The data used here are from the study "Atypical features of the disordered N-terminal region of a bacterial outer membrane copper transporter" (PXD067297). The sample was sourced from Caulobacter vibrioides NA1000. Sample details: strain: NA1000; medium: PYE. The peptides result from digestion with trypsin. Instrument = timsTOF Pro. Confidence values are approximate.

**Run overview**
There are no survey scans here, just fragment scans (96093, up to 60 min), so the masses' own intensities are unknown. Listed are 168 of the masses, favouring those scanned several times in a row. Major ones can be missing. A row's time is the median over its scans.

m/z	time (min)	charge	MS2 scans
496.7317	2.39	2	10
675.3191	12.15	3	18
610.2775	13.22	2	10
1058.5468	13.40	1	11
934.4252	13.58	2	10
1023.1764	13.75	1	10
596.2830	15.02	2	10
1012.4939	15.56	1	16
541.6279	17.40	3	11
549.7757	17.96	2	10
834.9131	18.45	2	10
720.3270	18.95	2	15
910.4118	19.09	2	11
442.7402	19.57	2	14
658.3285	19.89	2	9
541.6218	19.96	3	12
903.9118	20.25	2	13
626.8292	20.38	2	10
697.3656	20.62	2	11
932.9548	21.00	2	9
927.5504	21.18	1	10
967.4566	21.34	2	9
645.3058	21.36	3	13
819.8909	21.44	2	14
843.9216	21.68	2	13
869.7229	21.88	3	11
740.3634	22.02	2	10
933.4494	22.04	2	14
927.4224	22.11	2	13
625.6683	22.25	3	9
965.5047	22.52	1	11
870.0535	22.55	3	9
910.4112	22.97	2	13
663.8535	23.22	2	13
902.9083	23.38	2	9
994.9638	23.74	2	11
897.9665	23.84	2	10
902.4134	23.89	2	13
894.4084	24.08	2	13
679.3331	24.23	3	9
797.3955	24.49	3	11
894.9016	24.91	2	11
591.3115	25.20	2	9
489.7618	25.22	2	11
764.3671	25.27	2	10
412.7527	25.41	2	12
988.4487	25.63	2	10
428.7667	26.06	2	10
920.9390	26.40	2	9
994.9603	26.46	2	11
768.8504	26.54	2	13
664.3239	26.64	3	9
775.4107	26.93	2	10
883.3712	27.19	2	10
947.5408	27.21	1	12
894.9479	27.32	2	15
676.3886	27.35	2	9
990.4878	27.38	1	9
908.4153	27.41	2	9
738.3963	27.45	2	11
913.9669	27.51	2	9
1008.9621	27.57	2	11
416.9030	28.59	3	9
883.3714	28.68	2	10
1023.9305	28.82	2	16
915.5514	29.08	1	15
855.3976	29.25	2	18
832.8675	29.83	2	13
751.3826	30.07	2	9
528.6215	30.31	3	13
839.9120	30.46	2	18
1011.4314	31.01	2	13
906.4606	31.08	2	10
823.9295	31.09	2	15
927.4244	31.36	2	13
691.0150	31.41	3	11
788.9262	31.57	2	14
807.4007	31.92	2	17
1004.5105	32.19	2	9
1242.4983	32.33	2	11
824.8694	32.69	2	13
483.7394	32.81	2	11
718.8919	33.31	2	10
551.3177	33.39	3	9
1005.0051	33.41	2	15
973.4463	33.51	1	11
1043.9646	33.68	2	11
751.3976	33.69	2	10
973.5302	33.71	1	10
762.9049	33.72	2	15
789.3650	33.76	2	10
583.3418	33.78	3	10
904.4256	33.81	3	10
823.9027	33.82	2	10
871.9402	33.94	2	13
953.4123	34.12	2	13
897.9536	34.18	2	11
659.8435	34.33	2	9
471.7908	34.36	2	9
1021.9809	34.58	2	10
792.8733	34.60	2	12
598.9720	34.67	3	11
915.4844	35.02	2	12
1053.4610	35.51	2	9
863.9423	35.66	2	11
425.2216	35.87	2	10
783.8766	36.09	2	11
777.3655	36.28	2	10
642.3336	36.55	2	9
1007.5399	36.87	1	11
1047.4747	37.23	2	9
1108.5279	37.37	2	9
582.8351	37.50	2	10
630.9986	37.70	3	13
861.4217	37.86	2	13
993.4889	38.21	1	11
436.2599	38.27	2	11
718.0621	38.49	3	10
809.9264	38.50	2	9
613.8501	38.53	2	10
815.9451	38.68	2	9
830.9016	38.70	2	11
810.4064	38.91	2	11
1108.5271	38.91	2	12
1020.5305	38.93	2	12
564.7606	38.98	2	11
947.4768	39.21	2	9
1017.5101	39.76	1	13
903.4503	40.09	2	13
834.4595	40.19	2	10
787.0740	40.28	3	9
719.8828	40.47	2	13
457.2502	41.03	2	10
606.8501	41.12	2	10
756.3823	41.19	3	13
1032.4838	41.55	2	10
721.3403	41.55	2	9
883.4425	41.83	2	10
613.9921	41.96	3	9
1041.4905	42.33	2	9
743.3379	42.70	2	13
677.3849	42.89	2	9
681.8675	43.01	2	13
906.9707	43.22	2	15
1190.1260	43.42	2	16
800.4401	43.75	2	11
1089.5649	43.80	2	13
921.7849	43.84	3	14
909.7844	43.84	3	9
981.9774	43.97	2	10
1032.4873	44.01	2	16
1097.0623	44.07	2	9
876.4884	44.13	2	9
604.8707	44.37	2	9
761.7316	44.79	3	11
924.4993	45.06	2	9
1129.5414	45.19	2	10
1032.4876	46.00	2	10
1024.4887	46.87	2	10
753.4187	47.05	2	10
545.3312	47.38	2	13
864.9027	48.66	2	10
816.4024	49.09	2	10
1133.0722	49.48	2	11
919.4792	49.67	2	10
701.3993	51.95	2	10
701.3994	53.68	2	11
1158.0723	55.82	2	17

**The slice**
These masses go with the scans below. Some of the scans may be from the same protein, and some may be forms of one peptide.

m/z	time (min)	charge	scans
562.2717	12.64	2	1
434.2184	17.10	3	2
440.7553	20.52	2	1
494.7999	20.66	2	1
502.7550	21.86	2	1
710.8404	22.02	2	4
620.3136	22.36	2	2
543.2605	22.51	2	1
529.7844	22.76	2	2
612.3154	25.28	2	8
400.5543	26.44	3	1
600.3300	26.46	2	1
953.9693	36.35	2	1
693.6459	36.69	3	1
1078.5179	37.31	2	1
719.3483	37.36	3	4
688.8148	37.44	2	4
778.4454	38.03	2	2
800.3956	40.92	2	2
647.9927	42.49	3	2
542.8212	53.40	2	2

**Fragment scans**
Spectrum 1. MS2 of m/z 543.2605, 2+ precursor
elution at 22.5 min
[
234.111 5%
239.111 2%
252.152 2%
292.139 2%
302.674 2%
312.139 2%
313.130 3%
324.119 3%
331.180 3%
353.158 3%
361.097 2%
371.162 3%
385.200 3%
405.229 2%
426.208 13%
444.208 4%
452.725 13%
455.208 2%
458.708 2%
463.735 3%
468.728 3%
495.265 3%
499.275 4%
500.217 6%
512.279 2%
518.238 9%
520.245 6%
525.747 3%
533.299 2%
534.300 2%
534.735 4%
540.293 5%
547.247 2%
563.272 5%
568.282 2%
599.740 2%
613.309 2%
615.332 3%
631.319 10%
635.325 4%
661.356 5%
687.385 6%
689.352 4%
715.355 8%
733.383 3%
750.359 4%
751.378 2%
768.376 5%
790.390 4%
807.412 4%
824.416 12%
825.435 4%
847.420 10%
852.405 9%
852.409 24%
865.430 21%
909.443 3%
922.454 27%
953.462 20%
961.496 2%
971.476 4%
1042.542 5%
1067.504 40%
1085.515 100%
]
Best candidate: YGPHIFHTN
Match probability: 99%
Alternatives: -
From: UDP-galactopyranose mutase (CCNA_00465, A0A0H3C4Q9)
Peak assignments:
[
234.111 5% = y2
239.111 2% = n/a
252.152 2% = n/a
292.139 2% = int(GPH)
302.674 2% = n/a
312.139 2% = n/a
313.130 3% = n/a
324.119 3% = n/a
331.180 3% = n/a
353.158 3% = y3-H2O
361.097 2% = n/a
371.162 3% = y3
385.200 3% = n/a
405.229 2% = n/a
426.208 13% = n/a
444.208 4% = n/a
452.725 13% = y8-H2O(2+)
455.208 2% = b4
458.708 2% = n/a
463.735 3% = n/a
468.728 3% = n/a
495.265 3% = n/a
499.275 4% = n/a
500.217 6% = y4-H2O
512.279 2% = n/a
518.238 9% = y4
520.245 6% = n/a
525.747 3% = n/a
533.299 2% = n/a
534.300 2% = n/a
534.735 4% = n/a
540.293 5% = a5
547.247 2% = n/a
563.272 5% = n/a
568.282 2% = b5
599.740 2% = n/a
613.309 2% = y5-H2O
615.332 3% = n/a
631.319 10% = y5
635.325 4% = n/a
661.356 5% = n/a
687.385 6% = n/a
689.352 4% = n/a
715.355 8% = b6
733.383 3% = n/a
750.359 4% = y6-H2O
751.378 2% = n/a
768.376 5% = y6
790.390 4% = n/a
807.412 4% = n/a
824.416 12% = a7
825.435 4% = n/a
847.420 10% = y7-H2O
852.405 9% = n/a
852.409 24% = b7
865.430 21% = y7
909.443 3% = n/a
922.454 27% = y8
953.462 20% = b8
961.496 2% = n/a
971.476 4% = n/a
1042.542 5% = n/a
1067.504 40% = n/a
1085.515 100% = parent
]

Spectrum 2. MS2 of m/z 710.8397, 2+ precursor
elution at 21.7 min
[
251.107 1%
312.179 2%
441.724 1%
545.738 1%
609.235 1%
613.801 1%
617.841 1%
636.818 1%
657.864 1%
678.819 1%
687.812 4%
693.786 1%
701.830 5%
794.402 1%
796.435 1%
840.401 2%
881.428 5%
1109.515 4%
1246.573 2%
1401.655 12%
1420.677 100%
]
Best candidate: FTEWRPYEHR
Match probability: 60%
Alternatives: -
From: UDP-galactopyranose mutase (CCNA_00465, A0A0H3C4Q9), if the peptide is right
Peak assignments:
[
251.107 1% = n/a
312.179 2% = y2
441.724 1% = n/a
545.738 1% = n/a
609.235 1% = n/a
613.801 1% = n/a
617.841 1% = n/a
636.818 1% = n/a
657.864 1% = n/a
678.819 1% = n/a
687.812 4% = n/a
693.786 1% = n/a
701.830 5% = parent-H2O(2+)
794.402 1% = n/a
796.435 1% = n/a
840.401 2% = y6-NH3
881.428 5% = n/a
1109.515 4% = b8
1246.573 2% = b9
1401.655 12% = n/a
1420.677 100% = parent
]

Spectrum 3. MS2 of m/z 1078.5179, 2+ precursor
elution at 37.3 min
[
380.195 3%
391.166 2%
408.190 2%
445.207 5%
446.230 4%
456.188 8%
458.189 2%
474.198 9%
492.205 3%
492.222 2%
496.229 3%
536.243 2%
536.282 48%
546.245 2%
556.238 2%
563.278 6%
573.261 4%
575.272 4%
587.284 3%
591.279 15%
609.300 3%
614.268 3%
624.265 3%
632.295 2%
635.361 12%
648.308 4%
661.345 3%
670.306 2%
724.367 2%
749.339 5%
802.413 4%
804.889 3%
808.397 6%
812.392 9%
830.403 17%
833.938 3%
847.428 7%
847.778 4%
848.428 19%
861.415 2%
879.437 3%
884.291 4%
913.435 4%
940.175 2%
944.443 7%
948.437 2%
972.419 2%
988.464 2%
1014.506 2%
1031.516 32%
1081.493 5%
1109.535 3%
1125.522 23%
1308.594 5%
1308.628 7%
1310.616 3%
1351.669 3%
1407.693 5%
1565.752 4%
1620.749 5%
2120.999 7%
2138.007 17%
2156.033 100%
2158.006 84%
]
Best candidate: EFQSVGTVNYPSPDVPYTR
Match probability: 99%
Alternatives: -
From: UDP-galactopyranose mutase (CCNA_00465, A0A0H3C4Q9)
Peak assignments:
[
380.195 3% = n/a
391.166 2% = n/a
408.190 2% = n/a
445.207 5% = int(YPSP)
446.230 4% = n/a
456.188 8% = n/a
458.189 2% = n/a
474.198 9% = b4-H2O
492.205 3% = b4
492.222 2% = n/a
496.229 3% = n/a
536.243 2% = n/a
536.282 48% = y4
546.245 2% = n/a
556.238 2% = n/a
563.278 6% = n/a
573.261 4% = b5-H2O
575.272 4% = n/a
587.284 3% = n/a
591.279 15% = b5
609.300 3% = n/a
614.268 3% = n/a
624.265 3% = n/a
632.295 2% = n/a
635.361 12% = y5
648.308 4% = b6
661.345 3% = n/a
670.306 2% = n/a
724.367 2% = n/a
749.339 5% = b7
802.413 4% = n/a
804.889 3% = n/a
808.397 6% = n/a
812.392 9% = n/a
830.403 17% = b8-H2O
833.938 3% = n/a
847.428 7% = y7
847.778 4% = n/a
848.428 19% = b8
861.415 2% = n/a
879.437 3% = n/a
884.291 4% = n/a
913.435 4% = n/a
940.175 2% = n/a
944.443 7% = b9-H2O
948.437 2% = n/a
972.419 2% = n/a
988.464 2% = n/a
1014.506 2% = y9-NH3
1031.516 32% = y9
1081.493 5% = n/a
1109.535 3% = n/a
1125.522 23% = b10
1308.594 5% = n/a
1308.628 7% = y11
1310.616 3% = n/a
1351.669 3% = n/a
1407.693 5% = y12
1565.752 4% = y14
1620.749 5% = b15
2120.999 7% = n/a
2138.007 17% = n/a
2156.033 100% = parent
2158.006 84% = n/a
]

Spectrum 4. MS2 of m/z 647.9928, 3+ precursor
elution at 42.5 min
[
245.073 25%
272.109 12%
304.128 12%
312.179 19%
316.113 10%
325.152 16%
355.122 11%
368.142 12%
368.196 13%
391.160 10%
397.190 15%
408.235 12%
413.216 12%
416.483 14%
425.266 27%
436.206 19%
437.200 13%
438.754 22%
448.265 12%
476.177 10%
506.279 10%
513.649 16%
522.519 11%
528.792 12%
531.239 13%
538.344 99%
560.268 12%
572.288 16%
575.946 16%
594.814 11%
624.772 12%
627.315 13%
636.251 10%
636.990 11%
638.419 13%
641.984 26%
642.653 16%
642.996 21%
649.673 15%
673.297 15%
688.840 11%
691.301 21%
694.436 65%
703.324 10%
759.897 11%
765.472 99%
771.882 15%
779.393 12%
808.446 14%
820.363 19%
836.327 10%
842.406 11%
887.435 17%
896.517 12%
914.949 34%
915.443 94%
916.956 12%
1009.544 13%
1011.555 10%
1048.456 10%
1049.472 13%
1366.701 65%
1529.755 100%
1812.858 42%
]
Best candidate: IGGNAYDELDEAGVLLHR
Match probability: 99%
Alternatives: -
From: UDP-galactopyranose mutase (CCNA_00465, A0A0H3C4Q9)
Peak assignments:
[
245.073 25% = n/a
272.109 12% = n/a
304.128 12% = n/a
312.179 19% = y2
316.113 10% = int(DEA)
325.152 16% = b4-NH3
355.122 11% = n/a
368.142 12% = n/a
368.196 13% = n/a
391.160 10% = n/a
397.190 15% = n/a
408.235 12% = y3-NH3
413.216 12% = b5
416.483 14% = n/a
425.266 27% = y3
436.206 19% = n/a
437.200 13% = n/a
438.754 22% = y8-H2O(2+)
448.265 12% = n/a
476.177 10% = n/a
506.279 10% = n/a
513.649 16% = n/a
522.519 11% = n/a
528.792 12% = n/a
531.239 13% = n/a
538.344 99% = y4
560.268 12% = n/a
572.288 16% = y15(3+)
575.946 16% = n/a
594.814 11% = n/a
624.772 12% = n/a
627.315 13% = n/a
636.251 10% = n/a
636.990 11% = n/a
638.419 13% = n/a
641.984 26% = parent-H2O(3+)
642.653 16% = n/a
642.996 21% = n/a
649.673 15% = n/a
673.297 15% = b7-H2O
688.840 11% = n/a
691.301 21% = b7
694.436 65% = y6
703.324 10% = n/a
759.897 11% = n/a
765.472 99% = y7
771.882 15% = n/a
779.393 12% = n/a
808.446 14% = n/a
820.363 19% = b8
836.327 10% = n/a
842.406 11% = n/a
887.435 17% = n/a
896.517 12% = n/a
914.949 34% = y17(2+)
915.443 94% = n/a
916.956 12% = n/a
1009.544 13% = y9
1011.555 10% = n/a
1048.456 10% = b10
1049.472 13% = n/a
1366.701 65% = y12
1529.755 100% = y13
1812.858 42% = n/a
]

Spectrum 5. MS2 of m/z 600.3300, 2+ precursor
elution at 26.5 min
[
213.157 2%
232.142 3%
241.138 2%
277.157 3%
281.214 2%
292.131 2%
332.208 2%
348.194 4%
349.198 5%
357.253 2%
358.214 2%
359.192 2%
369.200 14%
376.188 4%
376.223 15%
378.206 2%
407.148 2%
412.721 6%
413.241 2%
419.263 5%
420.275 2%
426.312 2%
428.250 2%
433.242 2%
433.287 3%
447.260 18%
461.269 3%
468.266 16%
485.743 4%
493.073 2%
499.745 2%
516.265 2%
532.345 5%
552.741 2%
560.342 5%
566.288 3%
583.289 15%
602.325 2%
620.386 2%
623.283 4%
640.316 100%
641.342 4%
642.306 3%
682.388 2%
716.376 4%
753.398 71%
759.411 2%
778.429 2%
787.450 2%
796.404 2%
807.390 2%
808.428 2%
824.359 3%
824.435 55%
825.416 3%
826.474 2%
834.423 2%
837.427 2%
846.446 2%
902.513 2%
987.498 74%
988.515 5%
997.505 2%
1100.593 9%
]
Best candidate: VLYAIGDVHGR
Match probability: 99%
Alternatives: -
From: Metallophosphatase family protein (CCNA_00167, A0A0H3C3X6)
Peak assignments:
[
213.157 2% = b2
232.142 3% = y2
241.138 2% = n/a
277.157 3% = n/a
281.214 2% = n/a
292.131 2% = n/a
332.208 2% = n/a
348.194 4% = int(LYA)
349.198 5% = n/a
357.253 2% = n/a
358.214 2% = b3-H2O
359.192 2% = n/a
369.200 14% = y3
376.188 4% = n/a
376.223 15% = b3
378.206 2% = n/a
407.148 2% = n/a
412.721 6% = y8(2+)
413.241 2% = n/a
419.263 5% = a4
420.275 2% = n/a
426.312 2% = n/a
428.250 2% = n/a
433.242 2% = n/a
433.287 3% = n/a
447.260 18% = b4
461.269 3% = n/a
468.266 16% = y4
485.743 4% = y9-NH3(2+)
493.073 2% = n/a
499.745 2% = n/a
516.265 2% = n/a
532.345 5% = a5
552.741 2% = n/a
560.342 5% = b5
566.288 3% = n/a
583.289 15% = y5
602.325 2% = n/a
620.386 2% = n/a
623.283 4% = y6-NH3
640.316 100% = y6
641.342 4% = n/a
642.306 3% = n/a
682.388 2% = n/a
716.376 4% = n/a
753.398 71% = y7
759.411 2% = n/a
778.429 2% = n/a
787.450 2% = n/a
796.404 2% = n/a
807.390 2% = n/a
808.428 2% = n/a
824.359 3% = n/a
824.435 55% = y8
825.416 3% = n/a
826.474 2% = n/a
834.423 2% = n/a
837.427 2% = n/a
846.446 2% = n/a
902.513 2% = n/a
987.498 74% = y9
988.515 5% = n/a
997.505 2% = n/a
1100.593 9% = y10
]

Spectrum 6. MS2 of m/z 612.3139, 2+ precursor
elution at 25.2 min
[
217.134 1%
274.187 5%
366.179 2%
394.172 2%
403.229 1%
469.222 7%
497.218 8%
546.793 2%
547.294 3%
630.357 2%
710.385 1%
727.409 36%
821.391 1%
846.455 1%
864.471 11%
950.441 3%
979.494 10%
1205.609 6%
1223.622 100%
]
Best candidate: MLDHPNIEVR
Match probability: 99%
Alternatives: -
From: UDP-galactopyranose mutase (CCNA_00465, A0A0H3C4Q9)
Peak assignments:
[
217.134 1% = a2
274.187 5% = y2
366.179 2% = int(LDH)
394.172 2% = n/a
403.229 1% = y3
469.222 7% = a4
497.218 8% = b4
546.793 2% = y9(2+)
547.294 3% = n/a
630.357 2% = y5
710.385 1% = y6-NH3
727.409 36% = y6
821.391 1% = b7
846.455 1% = y7-H2O
864.471 11% = y7
950.441 3% = b8
979.494 10% = y8
1205.609 6% = n/a
1223.622 100% = parent
]

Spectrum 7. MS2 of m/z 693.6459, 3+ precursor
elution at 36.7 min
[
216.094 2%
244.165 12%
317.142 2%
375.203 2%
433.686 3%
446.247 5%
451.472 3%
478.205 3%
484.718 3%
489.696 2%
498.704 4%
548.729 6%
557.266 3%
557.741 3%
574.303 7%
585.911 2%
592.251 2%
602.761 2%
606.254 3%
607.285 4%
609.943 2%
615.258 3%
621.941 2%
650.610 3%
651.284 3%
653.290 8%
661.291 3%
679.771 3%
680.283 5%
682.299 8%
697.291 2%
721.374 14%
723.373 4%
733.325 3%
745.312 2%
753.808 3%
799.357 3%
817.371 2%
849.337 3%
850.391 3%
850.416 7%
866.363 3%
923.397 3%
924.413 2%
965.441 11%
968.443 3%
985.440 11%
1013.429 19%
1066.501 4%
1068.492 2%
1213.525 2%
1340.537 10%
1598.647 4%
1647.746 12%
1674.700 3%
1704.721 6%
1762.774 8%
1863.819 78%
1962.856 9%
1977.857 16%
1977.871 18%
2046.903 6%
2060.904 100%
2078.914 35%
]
Best candidate: TNTDDRYFTDEFQAMPK
Match probability: 99%
Alternatives: -
From: UDP-galactopyranose mutase (CCNA_00465, A0A0H3C4Q9)
Peak assignments:
[
216.094 2% = b2
244.165 12% = y2
317.142 2% = b3
375.203 2% = y3
433.686 3% = b7(2+)
446.247 5% = y4
451.472 3% = n/a
478.205 3% = n/a
484.718 3% = n/a
489.696 2% = n/a
498.704 4% = b8-NH3(2+)
548.729 6% = b9-H2O(2+)
557.266 3% = y5-NH3
557.741 3% = b9(2+)
574.303 7% = y5
585.911 2% = n/a
592.251 2% = n/a
602.761 2% = n/a
606.254 3% = b10-H2O(2+)
607.285 4% = y10(2+)
609.943 2% = n/a
615.258 3% = b10(2+)
621.941 2% = y15(3+)
650.610 3% = n/a
651.284 3% = n/a
653.290 8% = n/a
661.291 3% = n/a
679.771 3% = b11(2+)
680.283 5% = n/a
682.299 8% = n/a
697.291 2% = n/a
721.374 14% = y6
723.373 4% = n/a
733.325 3% = n/a
745.312 2% = n/a
753.808 3% = n/a
799.357 3% = n/a
817.371 2% = n/a
849.337 3% = b7-NH3
850.391 3% = n/a
850.416 7% = y7
866.363 3% = b7
923.397 3% = y15-H2O(2+)
924.413 2% = n/a
965.441 11% = y8
968.443 3% = n/a
985.440 11% = a8
1013.429 19% = b8
1066.501 4% = y9
1068.492 2% = n/a
1213.525 2% = n/a
1340.537 10% = b11-H2O
1598.647 4% = n/a
1647.746 12% = y13
1674.700 3% = n/a
1704.721 6% = b14
1762.774 8% = y14
1863.819 78% = y15
1962.856 9% = n/a
1977.857 16% = n/a
1977.871 18% = y16
2046.903 6% = n/a
2060.904 100% = n/a
2078.914 35% = parent
]

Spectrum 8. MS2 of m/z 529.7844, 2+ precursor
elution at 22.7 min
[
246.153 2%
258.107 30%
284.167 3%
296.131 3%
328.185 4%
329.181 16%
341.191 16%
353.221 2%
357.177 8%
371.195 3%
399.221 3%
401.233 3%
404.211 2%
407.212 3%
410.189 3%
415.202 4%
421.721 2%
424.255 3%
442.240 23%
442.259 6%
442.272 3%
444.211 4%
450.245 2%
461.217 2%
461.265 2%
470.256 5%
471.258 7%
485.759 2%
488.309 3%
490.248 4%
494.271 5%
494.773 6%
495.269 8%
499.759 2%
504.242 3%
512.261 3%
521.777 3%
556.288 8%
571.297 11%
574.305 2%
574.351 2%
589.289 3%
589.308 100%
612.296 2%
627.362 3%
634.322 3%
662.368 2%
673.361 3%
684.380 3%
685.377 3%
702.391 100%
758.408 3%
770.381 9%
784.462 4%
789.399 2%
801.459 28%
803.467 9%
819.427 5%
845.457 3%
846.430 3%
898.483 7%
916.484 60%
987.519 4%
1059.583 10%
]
Best candidate: AADVLFTGHK
Match probability: 99%
Alternatives: -
From: DUF4112 domain-containing protein (CCNA_02461, A0A0H3CAQ1)
Peak assignments:
[
246.153 2% = n/a
258.107 30% = b3
284.167 3% = y2
296.131 3% = n/a
328.185 4% = int(DVL)
329.181 16% = a4
341.191 16% = y3
353.221 2% = n/a
357.177 8% = b4
371.195 3% = n/a
399.221 3% = int(ADVL)
401.233 3% = y7(2+)
404.211 2% = n/a
407.212 3% = n/a
410.189 3% = n/a
415.202 4% = n/a
421.721 2% = n/a
424.255 3% = n/a
442.240 23% = y4
442.259 6% = n/a
442.272 3% = n/a
444.211 4% = n/a
450.245 2% = n/a
461.217 2% = n/a
461.265 2% = n/a
470.256 5% = b5
471.258 7% = n/a
485.759 2% = y9-NH3(2+)
488.309 3% = n/a
490.248 4% = n/a
494.271 5% = y9(2+)
494.773 6% = y9(2+) 13C
495.269 8% = n/a
499.759 2% = n/a
504.242 3% = n/a
512.261 3% = n/a
521.777 3% = n/a
556.288 8% = n/a
571.297 11% = y5-H2O
574.305 2% = n/a
574.351 2% = n/a
589.289 3% = n/a
589.308 100% = y5
612.296 2% = n/a
627.362 3% = n/a
634.322 3% = n/a
662.368 2% = n/a
673.361 3% = n/a
684.380 3% = y6-H2O
685.377 3% = n/a
702.391 100% = y6
758.408 3% = n/a
770.381 9% = n/a
784.462 4% = n/a
789.399 2% = n/a
801.459 28% = y7
803.467 9% = n/a
819.427 5% = n/a
845.457 3% = n/a
846.430 3% = n/a
898.483 7% = y8-H2O
916.484 60% = y8
987.519 4% = y9
1059.583 10% = n/a
]

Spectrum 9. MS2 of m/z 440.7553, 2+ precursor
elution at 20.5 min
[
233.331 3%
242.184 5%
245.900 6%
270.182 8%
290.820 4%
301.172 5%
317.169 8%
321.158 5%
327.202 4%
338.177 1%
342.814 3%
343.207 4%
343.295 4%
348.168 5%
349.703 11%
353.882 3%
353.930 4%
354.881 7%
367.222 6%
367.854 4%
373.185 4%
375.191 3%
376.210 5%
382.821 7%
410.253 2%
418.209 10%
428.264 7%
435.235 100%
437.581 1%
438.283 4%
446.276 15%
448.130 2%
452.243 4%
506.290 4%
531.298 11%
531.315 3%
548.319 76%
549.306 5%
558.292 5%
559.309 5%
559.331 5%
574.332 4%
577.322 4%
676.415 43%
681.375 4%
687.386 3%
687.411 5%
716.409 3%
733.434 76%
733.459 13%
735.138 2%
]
Best candidate: FGKLPYR
Match probability: 99%
Alternatives: -
From: UDP-galactopyranose mutase (CCNA_00465, A0A0H3C4Q9)
Peak assignments:
[
233.331 3% = n/a
242.184 5% = int(KL)
245.900 6% = n/a
270.182 8% = n/a
290.820 4% = n/a
301.172 5% = n/a
317.169 8% = n/a
321.158 5% = y2-NH3
327.202 4% = n/a
338.177 1% = n/a
342.814 3% = n/a
343.207 4% = n/a
343.295 4% = n/a
348.168 5% = n/a
349.703 11% = n/a
353.882 3% = n/a
353.930 4% = n/a
354.881 7% = n/a
367.222 6% = y6(2+)
367.854 4% = n/a
373.185 4% = n/a
375.191 3% = n/a
376.210 5% = n/a
382.821 7% = n/a
410.253 2% = n/a
418.209 10% = y3-NH3
428.264 7% = b4-H2O
435.235 100% = y3
437.581 1% = n/a
438.283 4% = n/a
446.276 15% = b4
448.130 2% = n/a
452.243 4% = n/a
506.290 4% = n/a
531.298 11% = y4-NH3
531.315 3% = n/a
548.319 76% = y4
549.306 5% = n/a
558.292 5% = n/a
559.309 5% = n/a
559.331 5% = n/a
574.332 4% = n/a
577.322 4% = n/a
676.415 43% = y5
681.375 4% = n/a
687.386 3% = n/a
687.411 5% = n/a
716.409 3% = y6-NH3
733.434 76% = y6
733.459 13% = n/a
735.138 2% = n/a
]

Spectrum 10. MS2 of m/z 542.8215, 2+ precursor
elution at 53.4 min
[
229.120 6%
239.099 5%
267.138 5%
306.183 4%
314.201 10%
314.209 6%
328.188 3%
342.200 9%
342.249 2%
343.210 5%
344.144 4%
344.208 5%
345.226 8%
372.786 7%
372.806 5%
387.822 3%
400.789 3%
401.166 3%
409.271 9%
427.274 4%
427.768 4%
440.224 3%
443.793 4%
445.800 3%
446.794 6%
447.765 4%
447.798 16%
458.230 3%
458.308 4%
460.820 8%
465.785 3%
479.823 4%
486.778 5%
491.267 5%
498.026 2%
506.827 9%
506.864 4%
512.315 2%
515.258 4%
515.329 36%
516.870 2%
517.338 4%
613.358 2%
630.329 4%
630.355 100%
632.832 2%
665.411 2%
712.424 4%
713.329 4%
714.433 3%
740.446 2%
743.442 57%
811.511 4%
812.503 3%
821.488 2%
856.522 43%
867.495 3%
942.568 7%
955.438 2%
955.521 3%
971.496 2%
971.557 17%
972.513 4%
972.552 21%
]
Best candidate: LDLLDGLIGR
Match probability: 99%
Alternatives: -
From: Metallophosphatase family protein (CCNA_00167, A0A0H3C3X6)
Peak assignments:
[
229.120 6% = b2
239.099 5% = n/a
267.138 5% = n/a
306.183 4% = n/a
314.201 10% = n/a
314.209 6% = a3
328.188 3% = n/a
342.200 9% = b3
342.249 2% = n/a
343.210 5% = n/a
344.144 4% = n/a
344.208 5% = n/a
345.226 8% = y3
372.786 7% = n/a
372.806 5% = n/a
387.822 3% = n/a
400.789 3% = n/a
401.166 3% = n/a
409.271 9% = n/a
427.274 4% = n/a
427.768 4% = n/a
440.224 3% = n/a
443.793 4% = n/a
445.800 3% = n/a
446.794 6% = n/a
447.765 4% = n/a
447.798 16% = n/a
458.230 3% = n/a
458.308 4% = y4
460.820 8% = n/a
465.785 3% = n/a
479.823 4% = n/a
486.778 5% = n/a
491.267 5% = n/a
498.026 2% = n/a
506.827 9% = n/a
506.864 4% = n/a
512.315 2% = n/a
515.258 4% = n/a
515.329 36% = y5
516.870 2% = n/a
517.338 4% = n/a
613.358 2% = n/a
630.329 4% = n/a
630.355 100% = y6
632.832 2% = n/a
665.411 2% = n/a
712.424 4% = n/a
713.329 4% = n/a
714.433 3% = n/a
740.446 2% = n/a
743.442 57% = y7
811.511 4% = n/a
812.503 3% = n/a
821.488 2% = n/a
856.522 43% = y8
867.495 3% = n/a
942.568 7% = n/a
955.438 2% = n/a
955.521 3% = n/a
971.496 2% = n/a
971.557 17% = y9
972.513 4% = n/a
972.552 21% = n/a
]

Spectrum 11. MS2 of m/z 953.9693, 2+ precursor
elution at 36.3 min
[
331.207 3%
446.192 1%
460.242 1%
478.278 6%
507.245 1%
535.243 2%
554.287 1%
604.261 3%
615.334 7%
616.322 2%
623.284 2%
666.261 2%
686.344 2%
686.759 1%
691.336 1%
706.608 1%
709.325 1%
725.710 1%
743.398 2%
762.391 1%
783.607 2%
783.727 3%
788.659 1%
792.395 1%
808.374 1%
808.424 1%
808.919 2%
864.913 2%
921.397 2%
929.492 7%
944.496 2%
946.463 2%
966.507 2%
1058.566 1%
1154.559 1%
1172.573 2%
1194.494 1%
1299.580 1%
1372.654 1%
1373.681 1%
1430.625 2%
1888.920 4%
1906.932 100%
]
Best candidate: YEELSLNETNVHFVGR
Match probability: 90%
Alternatives: -
From: UDP-galactopyranose mutase (CCNA_00465, A0A0H3C4Q9)
Peak assignments:
[
331.207 3% = y3
446.192 1% = n/a
460.242 1% = n/a
478.278 6% = y4
507.245 1% = a4
535.243 2% = b4
554.287 1% = n/a
604.261 3% = b5-H2O
615.334 7% = y5
616.322 2% = n/a
623.284 2% = n/a
666.261 2% = n/a
686.344 2% = n/a
686.759 1% = n/a
691.336 1% = n/a
706.608 1% = n/a
709.325 1% = n/a
725.710 1% = n/a
743.398 2% = y13(2+)
762.391 1% = n/a
783.607 2% = n/a
783.727 3% = n/a
788.659 1% = n/a
792.395 1% = n/a
808.374 1% = n/a
808.424 1% = n/a
808.919 2% = n/a
864.913 2% = n/a
921.397 2% = n/a
929.492 7% = y8
944.496 2% = n/a
946.463 2% = n/a
966.507 2% = n/a
1058.566 1% = n/a
1154.559 1% = y10-H2O
1172.573 2% = y10
1194.494 1% = n/a
1299.580 1% = n/a
1372.654 1% = n/a
1373.681 1% = n/a
1430.625 2% = n/a
1888.920 4% = n/a
1906.932 100% = parent
]

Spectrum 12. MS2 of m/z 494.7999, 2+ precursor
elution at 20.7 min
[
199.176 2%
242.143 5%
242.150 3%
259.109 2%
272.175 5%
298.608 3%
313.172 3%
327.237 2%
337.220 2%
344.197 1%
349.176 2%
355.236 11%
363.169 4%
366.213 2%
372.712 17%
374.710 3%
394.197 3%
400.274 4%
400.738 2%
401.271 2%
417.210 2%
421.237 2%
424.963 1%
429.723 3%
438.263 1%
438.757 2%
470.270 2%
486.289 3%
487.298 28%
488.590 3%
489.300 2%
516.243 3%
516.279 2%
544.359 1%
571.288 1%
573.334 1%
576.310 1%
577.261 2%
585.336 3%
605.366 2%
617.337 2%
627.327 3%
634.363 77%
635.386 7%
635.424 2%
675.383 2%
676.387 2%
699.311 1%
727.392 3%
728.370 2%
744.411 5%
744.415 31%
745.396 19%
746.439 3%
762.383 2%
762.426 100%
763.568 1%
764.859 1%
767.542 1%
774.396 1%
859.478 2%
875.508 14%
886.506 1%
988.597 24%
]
Best candidate: IIQFSKPR
Match probability: 99%
Alternatives: -
From: Metallophosphatase family protein (CCNA_00167, A0A0H3C3X6)
Peak assignments:
[
199.176 2% = n/a
242.143 5% = n/a
242.150 3% = int(IQ)
259.109 2% = n/a
272.175 5% = y2
298.608 3% = n/a
313.172 3% = n/a
327.237 2% = a3
337.220 2% = b3-H2O
344.197 1% = n/a
349.176 2% = n/a
355.236 11% = b3
363.169 4% = int(QFS)
366.213 2% = n/a
372.712 17% = y6-H2O(2+)
374.710 3% = n/a
394.197 3% = n/a
400.274 4% = y3
400.738 2% = n/a
401.271 2% = n/a
417.210 2% = n/a
421.237 2% = n/a
424.963 1% = n/a
429.723 3% = n/a
438.263 1% = y7(2+)
438.757 2% = n/a
470.270 2% = y4-NH3
486.289 3% = parent-NH3(2+)
487.298 28% = y4
488.590 3% = n/a
489.300 2% = n/a
516.243 3% = n/a
516.279 2% = n/a
544.359 1% = n/a
571.288 1% = n/a
573.334 1% = n/a
576.310 1% = n/a
577.261 2% = n/a
585.336 3% = n/a
605.366 2% = n/a
617.337 2% = y5-NH3
627.327 3% = n/a
634.363 77% = y5
635.386 7% = n/a
635.424 2% = n/a
675.383 2% = n/a
676.387 2% = n/a
699.311 1% = n/a
727.392 3% = n/a
728.370 2% = n/a
744.411 5% = n/a
744.415 31% = y6-H2O
745.396 19% = y6-NH3
746.439 3% = n/a
762.383 2% = n/a
762.426 100% = y6
763.568 1% = n/a
764.859 1% = n/a
767.542 1% = n/a
774.396 1% = n/a
859.478 2% = n/a
875.508 14% = y7
886.506 1% = n/a
988.597 24% = parent
]

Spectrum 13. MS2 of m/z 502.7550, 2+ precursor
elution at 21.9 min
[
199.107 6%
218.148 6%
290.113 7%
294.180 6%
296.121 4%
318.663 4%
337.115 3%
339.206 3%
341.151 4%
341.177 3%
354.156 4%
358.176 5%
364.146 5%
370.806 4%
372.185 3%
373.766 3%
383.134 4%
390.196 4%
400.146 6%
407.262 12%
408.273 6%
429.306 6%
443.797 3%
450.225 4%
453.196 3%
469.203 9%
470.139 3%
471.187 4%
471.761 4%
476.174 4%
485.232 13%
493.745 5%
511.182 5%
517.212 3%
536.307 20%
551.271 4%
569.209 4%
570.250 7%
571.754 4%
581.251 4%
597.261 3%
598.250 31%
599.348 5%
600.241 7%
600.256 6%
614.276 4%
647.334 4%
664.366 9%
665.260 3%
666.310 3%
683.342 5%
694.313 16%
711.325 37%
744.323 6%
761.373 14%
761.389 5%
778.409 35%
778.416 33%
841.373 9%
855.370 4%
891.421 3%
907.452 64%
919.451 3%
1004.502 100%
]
Best candidate: PENQELFK
Match probability: 99%
Alternatives: -
From: UDP-galactopyranose mutase (CCNA_00465, A0A0H3C4Q9)
Peak assignments:
[
199.107 6% = a2
218.148 6% = n/a
290.113 7% = n/a
294.180 6% = y2
296.121 4% = n/a
318.663 4% = n/a
337.115 3% = n/a
339.206 3% = n/a
341.151 4% = n/a
341.177 3% = n/a
354.156 4% = n/a
358.176 5% = n/a
364.146 5% = n/a
370.806 4% = n/a
372.185 3% = n/a
373.766 3% = n/a
383.134 4% = n/a
390.196 4% = n/a
400.146 6% = n/a
407.262 12% = y3
408.273 6% = n/a
429.306 6% = n/a
443.797 3% = n/a
450.225 4% = n/a
453.196 3% = n/a
469.203 9% = b4
470.139 3% = n/a
471.187 4% = n/a
471.761 4% = n/a
476.174 4% = n/a
485.232 13% = int(NQEL)
493.745 5% = parent-H2O(2+)
511.182 5% = n/a
517.212 3% = n/a
536.307 20% = y4
551.271 4% = n/a
569.209 4% = n/a
570.250 7% = a5
571.754 4% = n/a
581.251 4% = n/a
597.261 3% = n/a
598.250 31% = b5
599.348 5% = n/a
600.241 7% = n/a
600.256 6% = n/a
614.276 4% = n/a
647.334 4% = y5-NH3
664.366 9% = y5
665.260 3% = n/a
666.310 3% = n/a
683.342 5% = n/a
694.313 16% = b6-NH3
711.325 37% = b6
744.323 6% = n/a
761.373 14% = n/a
761.389 5% = y6-NH3
778.409 35% = y6
778.416 33% = n/a
841.373 9% = b7-NH3
855.370 4% = n/a
891.421 3% = n/a
907.452 64% = y7
919.451 3% = n/a
1004.502 100% = parent
]

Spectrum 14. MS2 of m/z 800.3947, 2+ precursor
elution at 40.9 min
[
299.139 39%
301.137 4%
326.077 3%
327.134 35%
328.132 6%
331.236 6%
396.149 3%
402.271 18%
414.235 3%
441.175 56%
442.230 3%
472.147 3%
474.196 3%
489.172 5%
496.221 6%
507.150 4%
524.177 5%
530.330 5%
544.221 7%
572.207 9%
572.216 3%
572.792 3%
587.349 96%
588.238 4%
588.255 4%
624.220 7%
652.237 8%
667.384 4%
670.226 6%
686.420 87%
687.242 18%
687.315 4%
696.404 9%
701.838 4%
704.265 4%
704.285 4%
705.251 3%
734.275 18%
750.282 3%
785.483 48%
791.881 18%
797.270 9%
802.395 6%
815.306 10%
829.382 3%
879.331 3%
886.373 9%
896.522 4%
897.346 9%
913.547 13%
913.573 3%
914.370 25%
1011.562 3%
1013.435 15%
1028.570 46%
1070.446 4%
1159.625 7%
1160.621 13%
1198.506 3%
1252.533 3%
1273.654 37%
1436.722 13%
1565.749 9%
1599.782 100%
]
Best candidate: YYNMDQVVGQALAK
Match probability: 99%
Alternatives: -
From: UDP-galactopyranose mutase (CCNA_00465, A0A0H3C4Q9)
Peak assignments:
[
299.139 39% = a2
301.137 4% = n/a
326.077 3% = n/a
327.134 35% = b2
328.132 6% = n/a
331.236 6% = y3
396.149 3% = n/a
402.271 18% = y4
414.235 3% = n/a
441.175 56% = b3
442.230 3% = int(DQVV)
472.147 3% = n/a
474.196 3% = n/a
489.172 5% = int(NMDQ)
496.221 6% = n/a
507.150 4% = n/a
524.177 5% = int(YNMD)
530.330 5% = y5
544.221 7% = a4
572.207 9% = n/a
572.216 3% = b4
572.792 3% = n/a
587.349 96% = y6
588.238 4% = n/a
588.255 4% = n/a
624.220 7% = n/a
652.237 8% = n/a
667.384 4% = n/a
670.226 6% = b5-NH3
686.420 87% = y7
687.242 18% = b5
687.315 4% = n/a
696.404 9% = n/a
701.838 4% = n/a
704.265 4% = n/a
704.285 4% = n/a
705.251 3% = n/a
734.275 18% = n/a
750.282 3% = n/a
785.483 48% = y8
791.881 18% = parent-NH3(2+)
797.270 9% = n/a
802.395 6% = n/a
815.306 10% = b6
829.382 3% = n/a
879.331 3% = n/a
886.373 9% = a7
896.522 4% = y9-NH3
897.346 9% = b7-NH3
913.547 13% = y9
913.573 3% = n/a
914.370 25% = b7
1011.562 3% = y10-NH3
1013.435 15% = b8
1028.570 46% = y10
1070.446 4% = b9
1159.625 7% = y11
1160.621 13% = n/a
1198.506 3% = b10
1252.533 3% = b11-NH3
1273.654 37% = y12
1436.722 13% = y13
1565.749 9% = n/a
1599.782 100% = parent
]

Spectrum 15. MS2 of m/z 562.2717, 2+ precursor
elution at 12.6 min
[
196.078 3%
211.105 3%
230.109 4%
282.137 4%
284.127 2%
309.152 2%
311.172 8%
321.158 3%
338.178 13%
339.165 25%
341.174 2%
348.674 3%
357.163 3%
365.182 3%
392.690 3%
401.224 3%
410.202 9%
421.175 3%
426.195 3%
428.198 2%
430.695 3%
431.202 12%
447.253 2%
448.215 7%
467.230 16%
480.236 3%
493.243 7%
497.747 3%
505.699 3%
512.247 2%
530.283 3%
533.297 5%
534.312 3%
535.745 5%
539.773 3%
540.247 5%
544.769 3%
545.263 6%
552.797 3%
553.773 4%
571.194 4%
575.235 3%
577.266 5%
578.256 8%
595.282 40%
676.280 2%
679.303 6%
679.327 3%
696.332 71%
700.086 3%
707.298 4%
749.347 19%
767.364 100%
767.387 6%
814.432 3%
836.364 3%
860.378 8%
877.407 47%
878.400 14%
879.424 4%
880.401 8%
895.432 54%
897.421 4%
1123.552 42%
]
Best candidate: EVQATQEYR
Match probability: 99%
Alternatives: -
From: DUF4112 domain-containing protein (CCNA_02461, A0A0H3CAQ1)
Peak assignments:
[
196.078 3% = n/a
211.105 3% = b2-H2O
230.109 4% = n/a
282.137 4% = n/a
284.127 2% = n/a
309.152 2% = n/a
311.172 8% = n/a
321.158 3% = y2-NH3
338.178 13% = y2
339.165 25% = b3-H2O
341.174 2% = n/a
348.674 3% = y5(2+)
357.163 3% = n/a
365.182 3% = n/a
392.690 3% = n/a
401.224 3% = n/a
410.202 9% = b4-H2O
421.175 3% = n/a
426.195 3% = n/a
428.198 2% = n/a
430.695 3% = n/a
431.202 12% = n/a
447.253 2% = n/a
448.215 7% = y7(2+)
467.230 16% = y3
480.236 3% = n/a
493.243 7% = n/a
497.747 3% = y8(2+)
505.699 3% = n/a
512.247 2% = n/a
530.283 3% = n/a
533.297 5% = n/a
534.312 3% = n/a
535.745 5% = n/a
539.773 3% = n/a
540.247 5% = n/a
544.769 3% = n/a
545.263 6% = n/a
552.797 3% = n/a
553.773 4% = n/a
571.194 4% = n/a
575.235 3% = n/a
577.266 5% = y4-H2O
578.256 8% = y4-NH3
595.282 40% = y4
676.280 2% = n/a
679.303 6% = y5-NH3
679.327 3% = n/a
696.332 71% = y5
700.086 3% = n/a
707.298 4% = n/a
749.347 19% = y6-H2O
767.364 100% = y6
767.387 6% = n/a
814.432 3% = n/a
836.364 3% = n/a
860.378 8% = n/a
877.407 47% = y7-H2O
878.400 14% = y7-NH3
879.424 4% = n/a
880.401 8% = n/a
895.432 54% = y7
897.421 4% = n/a
1123.552 42% = n/a
]

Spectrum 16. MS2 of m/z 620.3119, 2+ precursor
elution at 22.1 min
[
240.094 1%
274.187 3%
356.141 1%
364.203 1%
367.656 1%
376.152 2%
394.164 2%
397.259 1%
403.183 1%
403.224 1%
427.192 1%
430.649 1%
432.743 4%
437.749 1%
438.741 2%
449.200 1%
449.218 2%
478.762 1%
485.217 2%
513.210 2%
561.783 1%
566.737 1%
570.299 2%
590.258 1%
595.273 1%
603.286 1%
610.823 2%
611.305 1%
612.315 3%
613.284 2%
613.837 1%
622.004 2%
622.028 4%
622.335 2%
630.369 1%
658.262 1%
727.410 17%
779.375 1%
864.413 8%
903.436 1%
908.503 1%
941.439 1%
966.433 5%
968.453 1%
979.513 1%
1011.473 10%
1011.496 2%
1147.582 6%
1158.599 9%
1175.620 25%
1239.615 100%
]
Relative to scan 6, this peptide measures about 16.00 Da heavier. The peaks in common include that scan's y2, y3, y5, y6 and y8. Moved by the same mass: scan 6's b4 to 513.210, b8 to 966.433.
Best candidate: M[Oxidation]LDHPNIEVR
Match probability: 99%
Alternatives: -
From: UDP-galactopyranose mutase (CCNA_00465, A0A0H3C4Q9)
Peak assignments:
[
240.094 1% = n/a
274.187 3% = y2
356.141 1% = n/a
364.203 1% = y6(2+)
367.656 1% = n/a
376.152 2% = b3
394.164 2% = n/a
397.259 1% = n/a
403.183 1% = n/a
403.224 1% = y3
427.192 1% = n/a
430.649 1% = n/a
432.743 4% = y7(2+)
437.749 1% = n/a
438.741 2% = n/a
449.200 1% = n/a
449.218 2% = n/a
478.762 1% = n/a
485.217 2% = a4
513.210 2% = b4
561.783 1% = n/a
566.737 1% = n/a
570.299 2% = n/a
590.258 1% = n/a
595.273 1% = n/a
603.286 1% = n/a
610.823 2% = n/a
611.305 1% = parent-H2O(2+)
612.315 3% = n/a
613.284 2% = n/a
613.837 1% = n/a
622.004 2% = n/a
622.028 4% = n/a
622.335 2% = n/a
630.369 1% = y5
658.262 1% = n/a
727.410 17% = y6
779.375 1% = n/a
864.413 8% = n/a
903.436 1% = n/a
908.503 1% = n/a
941.439 1% = n/a
966.433 5% = b8
968.453 1% = n/a
979.513 1% = y8
1011.473 10% = n/a
1011.496 2% = n/a
1147.582 6% = n/a
1158.599 9% = n/a
1175.620 25% = n/a
1239.615 100% = parent
]

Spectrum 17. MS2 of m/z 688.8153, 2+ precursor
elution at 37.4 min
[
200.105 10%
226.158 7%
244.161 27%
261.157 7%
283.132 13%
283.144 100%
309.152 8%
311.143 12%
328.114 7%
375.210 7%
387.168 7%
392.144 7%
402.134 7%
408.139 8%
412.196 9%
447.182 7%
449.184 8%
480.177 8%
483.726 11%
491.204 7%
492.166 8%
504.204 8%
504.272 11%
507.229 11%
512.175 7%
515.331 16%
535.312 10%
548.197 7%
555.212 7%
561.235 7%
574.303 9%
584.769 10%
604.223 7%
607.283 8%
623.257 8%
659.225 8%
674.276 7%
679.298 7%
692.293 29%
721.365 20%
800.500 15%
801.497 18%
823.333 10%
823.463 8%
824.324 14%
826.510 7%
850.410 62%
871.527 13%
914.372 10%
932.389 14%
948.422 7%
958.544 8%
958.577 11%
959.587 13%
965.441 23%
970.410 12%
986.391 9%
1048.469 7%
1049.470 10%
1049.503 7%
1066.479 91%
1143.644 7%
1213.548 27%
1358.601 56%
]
Against scan 7, this peptide measures about 702.30 Da lighter. Recurring here: scan 7's y2, y3, y5, y6, y7, y8, y9 and y10(2+).
Best candidate: YFTDEFQAMPK
Match probability: 99%
Alternatives: -
From: UDP-galactopyranose mutase (CCNA_00465, A0A0H3C4Q9)
Peak assignments:
[
200.105 10% = int(QA)
226.158 7% = n/a
244.161 27% = y2
261.157 7% = n/a
283.132 13% = n/a
283.144 100% = a2
309.152 8% = n/a
311.143 12% = b2
328.114 7% = n/a
375.210 7% = y3
387.168 7% = n/a
392.144 7% = int(DEF)
402.134 7% = n/a
408.139 8% = n/a
412.196 9% = n/a
447.182 7% = n/a
449.184 8% = n/a
480.177 8% = n/a
483.726 11% = n/a
491.204 7% = n/a
492.166 8% = n/a
504.204 8% = n/a
504.272 11% = n/a
507.229 11% = n/a
512.175 7% = n/a
515.331 16% = n/a
535.312 10% = n/a
548.197 7% = n/a
555.212 7% = n/a
561.235 7% = n/a
574.303 9% = y5
584.769 10% = n/a
604.223 7% = n/a
607.283 8% = y10(2+)
623.257 8% = n/a
659.225 8% = n/a
674.276 7% = n/a
679.298 7% = n/a
692.293 29% = n/a
721.365 20% = y6
800.500 15% = n/a
801.497 18% = n/a
823.333 10% = n/a
823.463 8% = n/a
824.324 14% = n/a
826.510 7% = n/a
850.410 62% = y7
871.527 13% = n/a
914.372 10% = b7-NH3
932.389 14% = n/a
948.422 7% = y8-NH3
958.544 8% = n/a
958.577 11% = n/a
959.587 13% = n/a
965.441 23% = y8
970.410 12% = n/a
986.391 9% = n/a
1048.469 7% = y9-H2O
1049.470 10% = y9-NH3
1049.503 7% = n/a
1066.479 91% = y9
1143.644 7% = n/a
1213.548 27% = y10
1358.601 56% = n/a
]

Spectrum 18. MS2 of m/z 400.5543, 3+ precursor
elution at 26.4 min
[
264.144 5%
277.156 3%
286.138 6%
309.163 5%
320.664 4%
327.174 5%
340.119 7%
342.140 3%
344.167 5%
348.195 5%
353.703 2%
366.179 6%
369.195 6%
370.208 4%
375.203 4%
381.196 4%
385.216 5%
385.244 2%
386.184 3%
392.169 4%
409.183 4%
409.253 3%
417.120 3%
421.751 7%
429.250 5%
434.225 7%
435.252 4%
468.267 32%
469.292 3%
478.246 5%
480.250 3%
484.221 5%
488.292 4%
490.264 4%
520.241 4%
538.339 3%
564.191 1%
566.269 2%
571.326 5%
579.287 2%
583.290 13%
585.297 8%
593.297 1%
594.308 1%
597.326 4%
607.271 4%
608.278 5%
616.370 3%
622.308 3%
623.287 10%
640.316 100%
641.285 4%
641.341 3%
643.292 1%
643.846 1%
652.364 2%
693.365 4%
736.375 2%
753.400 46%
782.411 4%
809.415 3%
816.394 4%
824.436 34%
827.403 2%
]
The same neutral mass as scan 5, at another charge and at about the same time. The peaks in common include that scan's y3, y4, y5, y6, y7 and y8.
Best candidate: VLYAIGDVHGR
Match probability: 99%
Alternatives: -
From: Metallophosphatase family protein (CCNA_00167, A0A0H3C3X6)
Peak assignments:
[
264.144 5% = n/a
277.156 3% = int(LY)
286.138 6% = int(IGD)
309.163 5% = n/a
320.664 4% = y6(2+)
327.174 5% = n/a
340.119 7% = n/a
342.140 3% = n/a
344.167 5% = n/a
348.195 5% = n/a
353.703 2% = n/a
366.179 6% = n/a
369.195 6% = y3
370.208 4% = n/a
375.203 4% = n/a
381.196 4% = n/a
385.216 5% = n/a
385.244 2% = n/a
386.184 3% = n/a
392.169 4% = n/a
409.183 4% = int(GDVH)
409.253 3% = n/a
417.120 3% = n/a
421.751 7% = n/a
429.250 5% = b4-H2O
434.225 7% = n/a
435.252 4% = n/a
468.267 32% = y4
469.292 3% = n/a
478.246 5% = n/a
480.250 3% = n/a
484.221 5% = n/a
488.292 4% = n/a
490.264 4% = n/a
520.241 4% = n/a
538.339 3% = n/a
564.191 1% = n/a
566.269 2% = y5-NH3
571.326 5% = n/a
579.287 2% = n/a
583.290 13% = y5
585.297 8% = n/a
593.297 1% = n/a
594.308 1% = n/a
597.326 4% = n/a
607.271 4% = n/a
608.278 5% = n/a
616.370 3% = n/a
622.308 3% = y6-H2O
623.287 10% = y6-NH3
640.316 100% = y6
641.285 4% = n/a
641.341 3% = n/a
643.292 1% = n/a
643.846 1% = n/a
652.364 2% = n/a
693.365 4% = n/a
736.375 2% = y7-NH3
753.400 46% = y7
782.411 4% = n/a
809.415 3% = n/a
816.394 4% = n/a
824.436 34% = y8
827.403 2% = n/a
]

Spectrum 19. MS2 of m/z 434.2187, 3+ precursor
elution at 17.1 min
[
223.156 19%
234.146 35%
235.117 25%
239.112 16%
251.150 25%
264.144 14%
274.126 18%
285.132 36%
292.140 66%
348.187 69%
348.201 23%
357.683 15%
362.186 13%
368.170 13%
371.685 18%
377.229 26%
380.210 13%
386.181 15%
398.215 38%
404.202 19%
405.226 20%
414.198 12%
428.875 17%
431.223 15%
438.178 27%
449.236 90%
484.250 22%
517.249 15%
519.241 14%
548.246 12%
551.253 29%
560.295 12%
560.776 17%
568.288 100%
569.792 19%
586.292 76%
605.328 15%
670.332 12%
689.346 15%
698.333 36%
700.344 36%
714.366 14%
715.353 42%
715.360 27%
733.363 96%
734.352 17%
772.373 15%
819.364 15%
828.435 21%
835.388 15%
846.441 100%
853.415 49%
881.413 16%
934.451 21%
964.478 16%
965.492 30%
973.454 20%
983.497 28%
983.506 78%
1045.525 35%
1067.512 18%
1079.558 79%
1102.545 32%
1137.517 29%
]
Against scan 1, this peptide measures about 215.13 Da heavier. The peaks in common include that scan's b5 and b6. Moved by the same mass: scan 1's y2 to 449.236 (y4 here), y3 to 586.292 (y5 here), y4 to 733.363 (y6 here), y5 to 846.441 (y7 here), y6 to 983.506 (y8 here).
Best candidate: YGPHIFHTNSK
Match probability: 99%
Alternatives: -
From: UDP-galactopyranose mutase (CCNA_00465, A0A0H3C4Q9)
Peak assignments:
[
223.156 19% = int(HI-CO)
234.146 35% = y2
235.117 25% = int(PH)
239.112 16% = int(HT)
251.150 25% = int(HI)
264.144 14% = n/a
274.126 18% = n/a
285.132 36% = y5-NH3(2+)
292.140 66% = int(GPH)
348.187 69% = y3
348.201 23% = int(PHI)
357.683 15% = n/a
362.186 13% = n/a
368.170 13% = int(FHT-H2O)
371.685 18% = n/a
377.229 26% = n/a
380.210 13% = n/a
386.181 15% = int(FHT)
398.215 38% = n/a
404.202 19% = n/a
405.226 20% = int(GPHI)
414.198 12% = n/a
428.875 17% = n/a
431.223 15% = y4-H2O
438.178 27% = n/a
449.236 90% = y4
484.250 22% = n/a
517.249 15% = n/a
519.241 14% = n/a
548.246 12% = n/a
551.253 29% = n/a
560.295 12% = y10-H2O(2+)
560.776 17% = y10-NH3(2+)
568.288 100% = b5
569.792 19% = n/a
586.292 76% = y5
605.328 15% = n/a
670.332 12% = n/a
689.346 15% = n/a
698.333 36% = n/a
700.344 36% = n/a
714.366 14% = n/a
715.353 42% = b6
715.360 27% = n/a
733.363 96% = y6
734.352 17% = n/a
772.373 15% = n/a
819.364 15% = n/a
828.435 21% = y7-H2O
835.388 15% = n/a
846.441 100% = y7
853.415 49% = n/a
881.413 16% = n/a
934.451 21% = n/a
964.478 16% = n/a
965.492 30% = y8-H2O
973.454 20% = n/a
983.497 28% = n/a
983.506 78% = y8
1045.525 35% = n/a
1067.512 18% = b9
1079.558 79% = n/a
1102.545 32% = n/a
1137.517 29% = b10-NH3
]

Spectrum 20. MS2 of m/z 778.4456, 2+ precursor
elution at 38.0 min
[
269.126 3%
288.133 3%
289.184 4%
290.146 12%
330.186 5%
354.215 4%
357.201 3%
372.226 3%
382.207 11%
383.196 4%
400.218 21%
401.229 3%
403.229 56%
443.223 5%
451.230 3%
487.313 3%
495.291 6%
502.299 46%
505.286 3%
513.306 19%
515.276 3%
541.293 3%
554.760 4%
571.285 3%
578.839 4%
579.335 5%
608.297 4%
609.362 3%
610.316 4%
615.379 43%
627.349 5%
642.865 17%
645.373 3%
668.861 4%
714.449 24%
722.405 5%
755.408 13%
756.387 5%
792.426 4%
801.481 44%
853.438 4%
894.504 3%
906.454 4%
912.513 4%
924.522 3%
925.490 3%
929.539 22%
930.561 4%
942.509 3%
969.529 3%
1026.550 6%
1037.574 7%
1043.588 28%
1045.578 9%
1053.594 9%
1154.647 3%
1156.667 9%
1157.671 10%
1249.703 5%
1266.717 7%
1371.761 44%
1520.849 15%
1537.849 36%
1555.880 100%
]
Best candidate: IASQLNQSVLVIDR
Match probability: 99%
Alternatives: -
From: UDP-galactopyranose mutase (CCNA_00465, A0A0H3C4Q9)
Peak assignments:
[
269.126 3% = n/a
288.133 3% = n/a
289.184 4% = n/a
290.146 12% = y2
330.186 5% = n/a
354.215 4% = n/a
357.201 3% = n/a
372.226 3% = a4
382.207 11% = b4-H2O
383.196 4% = b4-NH3
400.218 21% = b4
401.229 3% = n/a
403.229 56% = y3
443.223 5% = int(SQLN)
451.230 3% = n/a
487.313 3% = n/a
495.291 6% = b5-H2O
502.299 46% = y4
505.286 3% = n/a
513.306 19% = b5
515.276 3% = n/a
541.293 3% = n/a
554.760 4% = n/a
571.285 3% = n/a
578.839 4% = y10(2+)
579.335 5% = n/a
608.297 4% = n/a
609.362 3% = n/a
610.316 4% = b6-NH3
615.379 43% = y5
627.349 5% = b6
642.865 17% = y11(2+)
645.373 3% = n/a
668.861 4% = n/a
714.449 24% = y6
722.405 5% = n/a
755.408 13% = b7
756.387 5% = n/a
792.426 4% = n/a
801.481 44% = y7
853.438 4% = n/a
894.504 3% = n/a
906.454 4% = n/a
912.513 4% = y8-NH3
924.522 3% = n/a
925.490 3% = n/a
929.539 22% = y8
930.561 4% = n/a
942.509 3% = n/a
969.529 3% = n/a
1026.550 6% = y9-NH3
1037.574 7% = b10-NH3
1043.588 28% = y9
1045.578 9% = n/a
1053.594 9% = n/a
1154.647 3% = n/a
1156.667 9% = y10
1157.671 10% = y10 13C
1249.703 5% = b12-NH3
1266.717 7% = b12
1371.761 44% = y12
1520.849 15% = n/a
1537.849 36% = n/a
1555.880 100% = parent
]

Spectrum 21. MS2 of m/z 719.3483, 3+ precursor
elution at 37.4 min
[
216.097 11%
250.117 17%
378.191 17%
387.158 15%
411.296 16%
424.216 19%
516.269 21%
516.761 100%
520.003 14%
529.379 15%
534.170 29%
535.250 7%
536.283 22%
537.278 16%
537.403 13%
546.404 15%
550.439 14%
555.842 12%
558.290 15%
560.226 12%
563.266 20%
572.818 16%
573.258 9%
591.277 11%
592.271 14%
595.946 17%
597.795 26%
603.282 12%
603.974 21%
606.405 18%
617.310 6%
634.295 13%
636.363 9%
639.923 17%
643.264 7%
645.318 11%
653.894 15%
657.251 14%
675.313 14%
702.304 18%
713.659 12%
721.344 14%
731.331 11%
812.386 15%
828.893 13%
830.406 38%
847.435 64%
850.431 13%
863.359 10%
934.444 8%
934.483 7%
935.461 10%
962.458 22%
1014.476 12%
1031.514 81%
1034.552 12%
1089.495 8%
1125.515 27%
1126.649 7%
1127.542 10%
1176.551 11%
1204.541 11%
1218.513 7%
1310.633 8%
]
The same neutral mass as scan 3, in a different charge state and at about the same time. Shared peaks include that scan's b5, b10, y4, y7 and y9.
Best candidate: EFQSVGTVNYPSPDVPYTR
Match probability: 90%
Alternatives: -
From: UDP-galactopyranose mutase (CCNA_00465, A0A0H3C4Q9)
Peak assignments:
[
216.097 11% = n/a
250.117 17% = n/a
378.191 17% = n/a
387.158 15% = n/a
411.296 16% = n/a
424.216 19% = y7(2+)
516.269 21% = y9(2+)
516.761 100% = n/a
520.003 14% = n/a
529.379 15% = n/a
534.170 29% = n/a
535.250 7% = n/a
536.283 22% = y4
537.278 16% = n/a
537.403 13% = n/a
546.404 15% = n/a
550.439 14% = n/a
555.842 12% = n/a
558.290 15% = n/a
560.226 12% = n/a
563.266 20% = n/a
572.818 16% = n/a
573.258 9% = b5-H2O
591.277 11% = b5
592.271 14% = n/a
595.946 17% = n/a
597.795 26% = y10(2+)
603.282 12% = n/a
603.974 21% = n/a
606.405 18% = n/a
617.310 6% = n/a
634.295 13% = n/a
636.363 9% = n/a
639.923 17% = n/a
643.264 7% = n/a
645.318 11% = n/a
653.894 15% = n/a
657.251 14% = n/a
675.313 14% = n/a
702.304 18% = n/a
713.659 12% = parent-NH3(3+)
721.344 14% = n/a
731.331 11% = b7-H2O
812.386 15% = n/a
828.893 13% = n/a
830.406 38% = b8-H2O
847.435 64% = y7
850.431 13% = n/a
863.359 10% = n/a
934.444 8% = y8
934.483 7% = n/a
935.461 10% = n/a
962.458 22% = b9
1014.476 12% = y9-NH3
1031.514 81% = y9
1034.552 12% = n/a
1089.495 8% = n/a
1125.515 27% = b10
1126.649 7% = n/a
1127.542 10% = n/a
1176.551 11% = y10-H2O
1204.541 11% = b11-H2O
1218.513 7% = n/a
1310.633 8% = n/a
]

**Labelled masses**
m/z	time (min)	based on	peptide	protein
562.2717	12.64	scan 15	EVQATQEYR	DUF4112 domain-containing protein (A0A0H3CAQ1)
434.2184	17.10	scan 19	YGPHIFHTNSK	UDP-galactopyranose mutase (A0A0H3C4Q9)
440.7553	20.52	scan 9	FGKLPYR	UDP-galactopyranose mutase (A0A0H3C4Q9)
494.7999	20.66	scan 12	IIQFSKPR	Metallophosphatase family protein (A0A0H3C3X6)
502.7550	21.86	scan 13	PENQELFK	UDP-galactopyranose mutase (A0A0H3C4Q9)
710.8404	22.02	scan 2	FTEWRPYEHR (uncertain)	UDP-galactopyranose mutase (A0A0H3C4Q9), if the peptide is right
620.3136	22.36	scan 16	M[Oxidation]LDHPNIEVR	UDP-galactopyranose mutase (A0A0H3C4Q9)
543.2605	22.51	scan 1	YGPHIFHTN	UDP-galactopyranose mutase (A0A0H3C4Q9)
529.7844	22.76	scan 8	AADVLFTGHK	DUF4112 domain-containing protein (A0A0H3CAQ1)
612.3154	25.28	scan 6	MLDHPNIEVR	UDP-galactopyranose mutase (A0A0H3C4Q9)
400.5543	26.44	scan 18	VLYAIGDVHGR	Metallophosphatase family protein (A0A0H3C3X6)
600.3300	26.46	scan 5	VLYAIGDVHGR	Metallophosphatase family protein (A0A0H3C3X6)
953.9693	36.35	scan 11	YEELSLNETNVHFVGR	UDP-galactopyranose mutase (A0A0H3C4Q9)
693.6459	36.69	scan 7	TNTDDRYFTDEFQAMPK	UDP-galactopyranose mutase (A0A0H3C4Q9)
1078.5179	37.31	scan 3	EFQSVGTVNYPSPDVPYTR	UDP-galactopyranose mutase (A0A0H3C4Q9)
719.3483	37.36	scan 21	EFQSVGTVNYPSPDVPYTR	UDP-galactopyranose mutase (A0A0H3C4Q9)
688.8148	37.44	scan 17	YFTDEFQAMPK	UDP-galactopyranose mutase (A0A0H3C4Q9)
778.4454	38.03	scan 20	IASQLNQSVLVIDR	UDP-galactopyranose mutase (A0A0H3C4Q9)
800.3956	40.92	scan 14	YYNMDQVVGQALAK	UDP-galactopyranose mutase (A0A0H3C4Q9)
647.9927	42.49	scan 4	IGGNAYDELDEAGVLLHR	UDP-galactopyranose mutase (A0A0H3C4Q9)
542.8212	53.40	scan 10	LDLLDGLIGR	Metallophosphatase family protein (A0A0H3C3X6)

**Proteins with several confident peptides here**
- Scans 1, 3, 4, 6, 7, 9, 11, 13, 14, 16, 17, 19, 20 and 21: 12 peptides of UDP-galactopyranose mutase (CCNA_00465, A0A0H3C4Q9). These scans cover residues 25-38, 42-70, 182-198, 208-217, 248-254, 267-285, 320-327, 329-344 and 350-363 of its 370 residues. Scan 2 may belong here too.
- Scans 5, 10, 12 and 18: 3 peptides of Metallophosphatase family protein (CCNA_00167, A0A0H3C3X6). These scans cover residues 29-49 and 260-267 of its 269 residues.
- Scans 8 and 15: 2 peptides of DUF4112 domain-containing protein (CCNA_02461, A0A0H3CAQ1). These scans cover residues 96-105 and 127-135 of its 154 residues.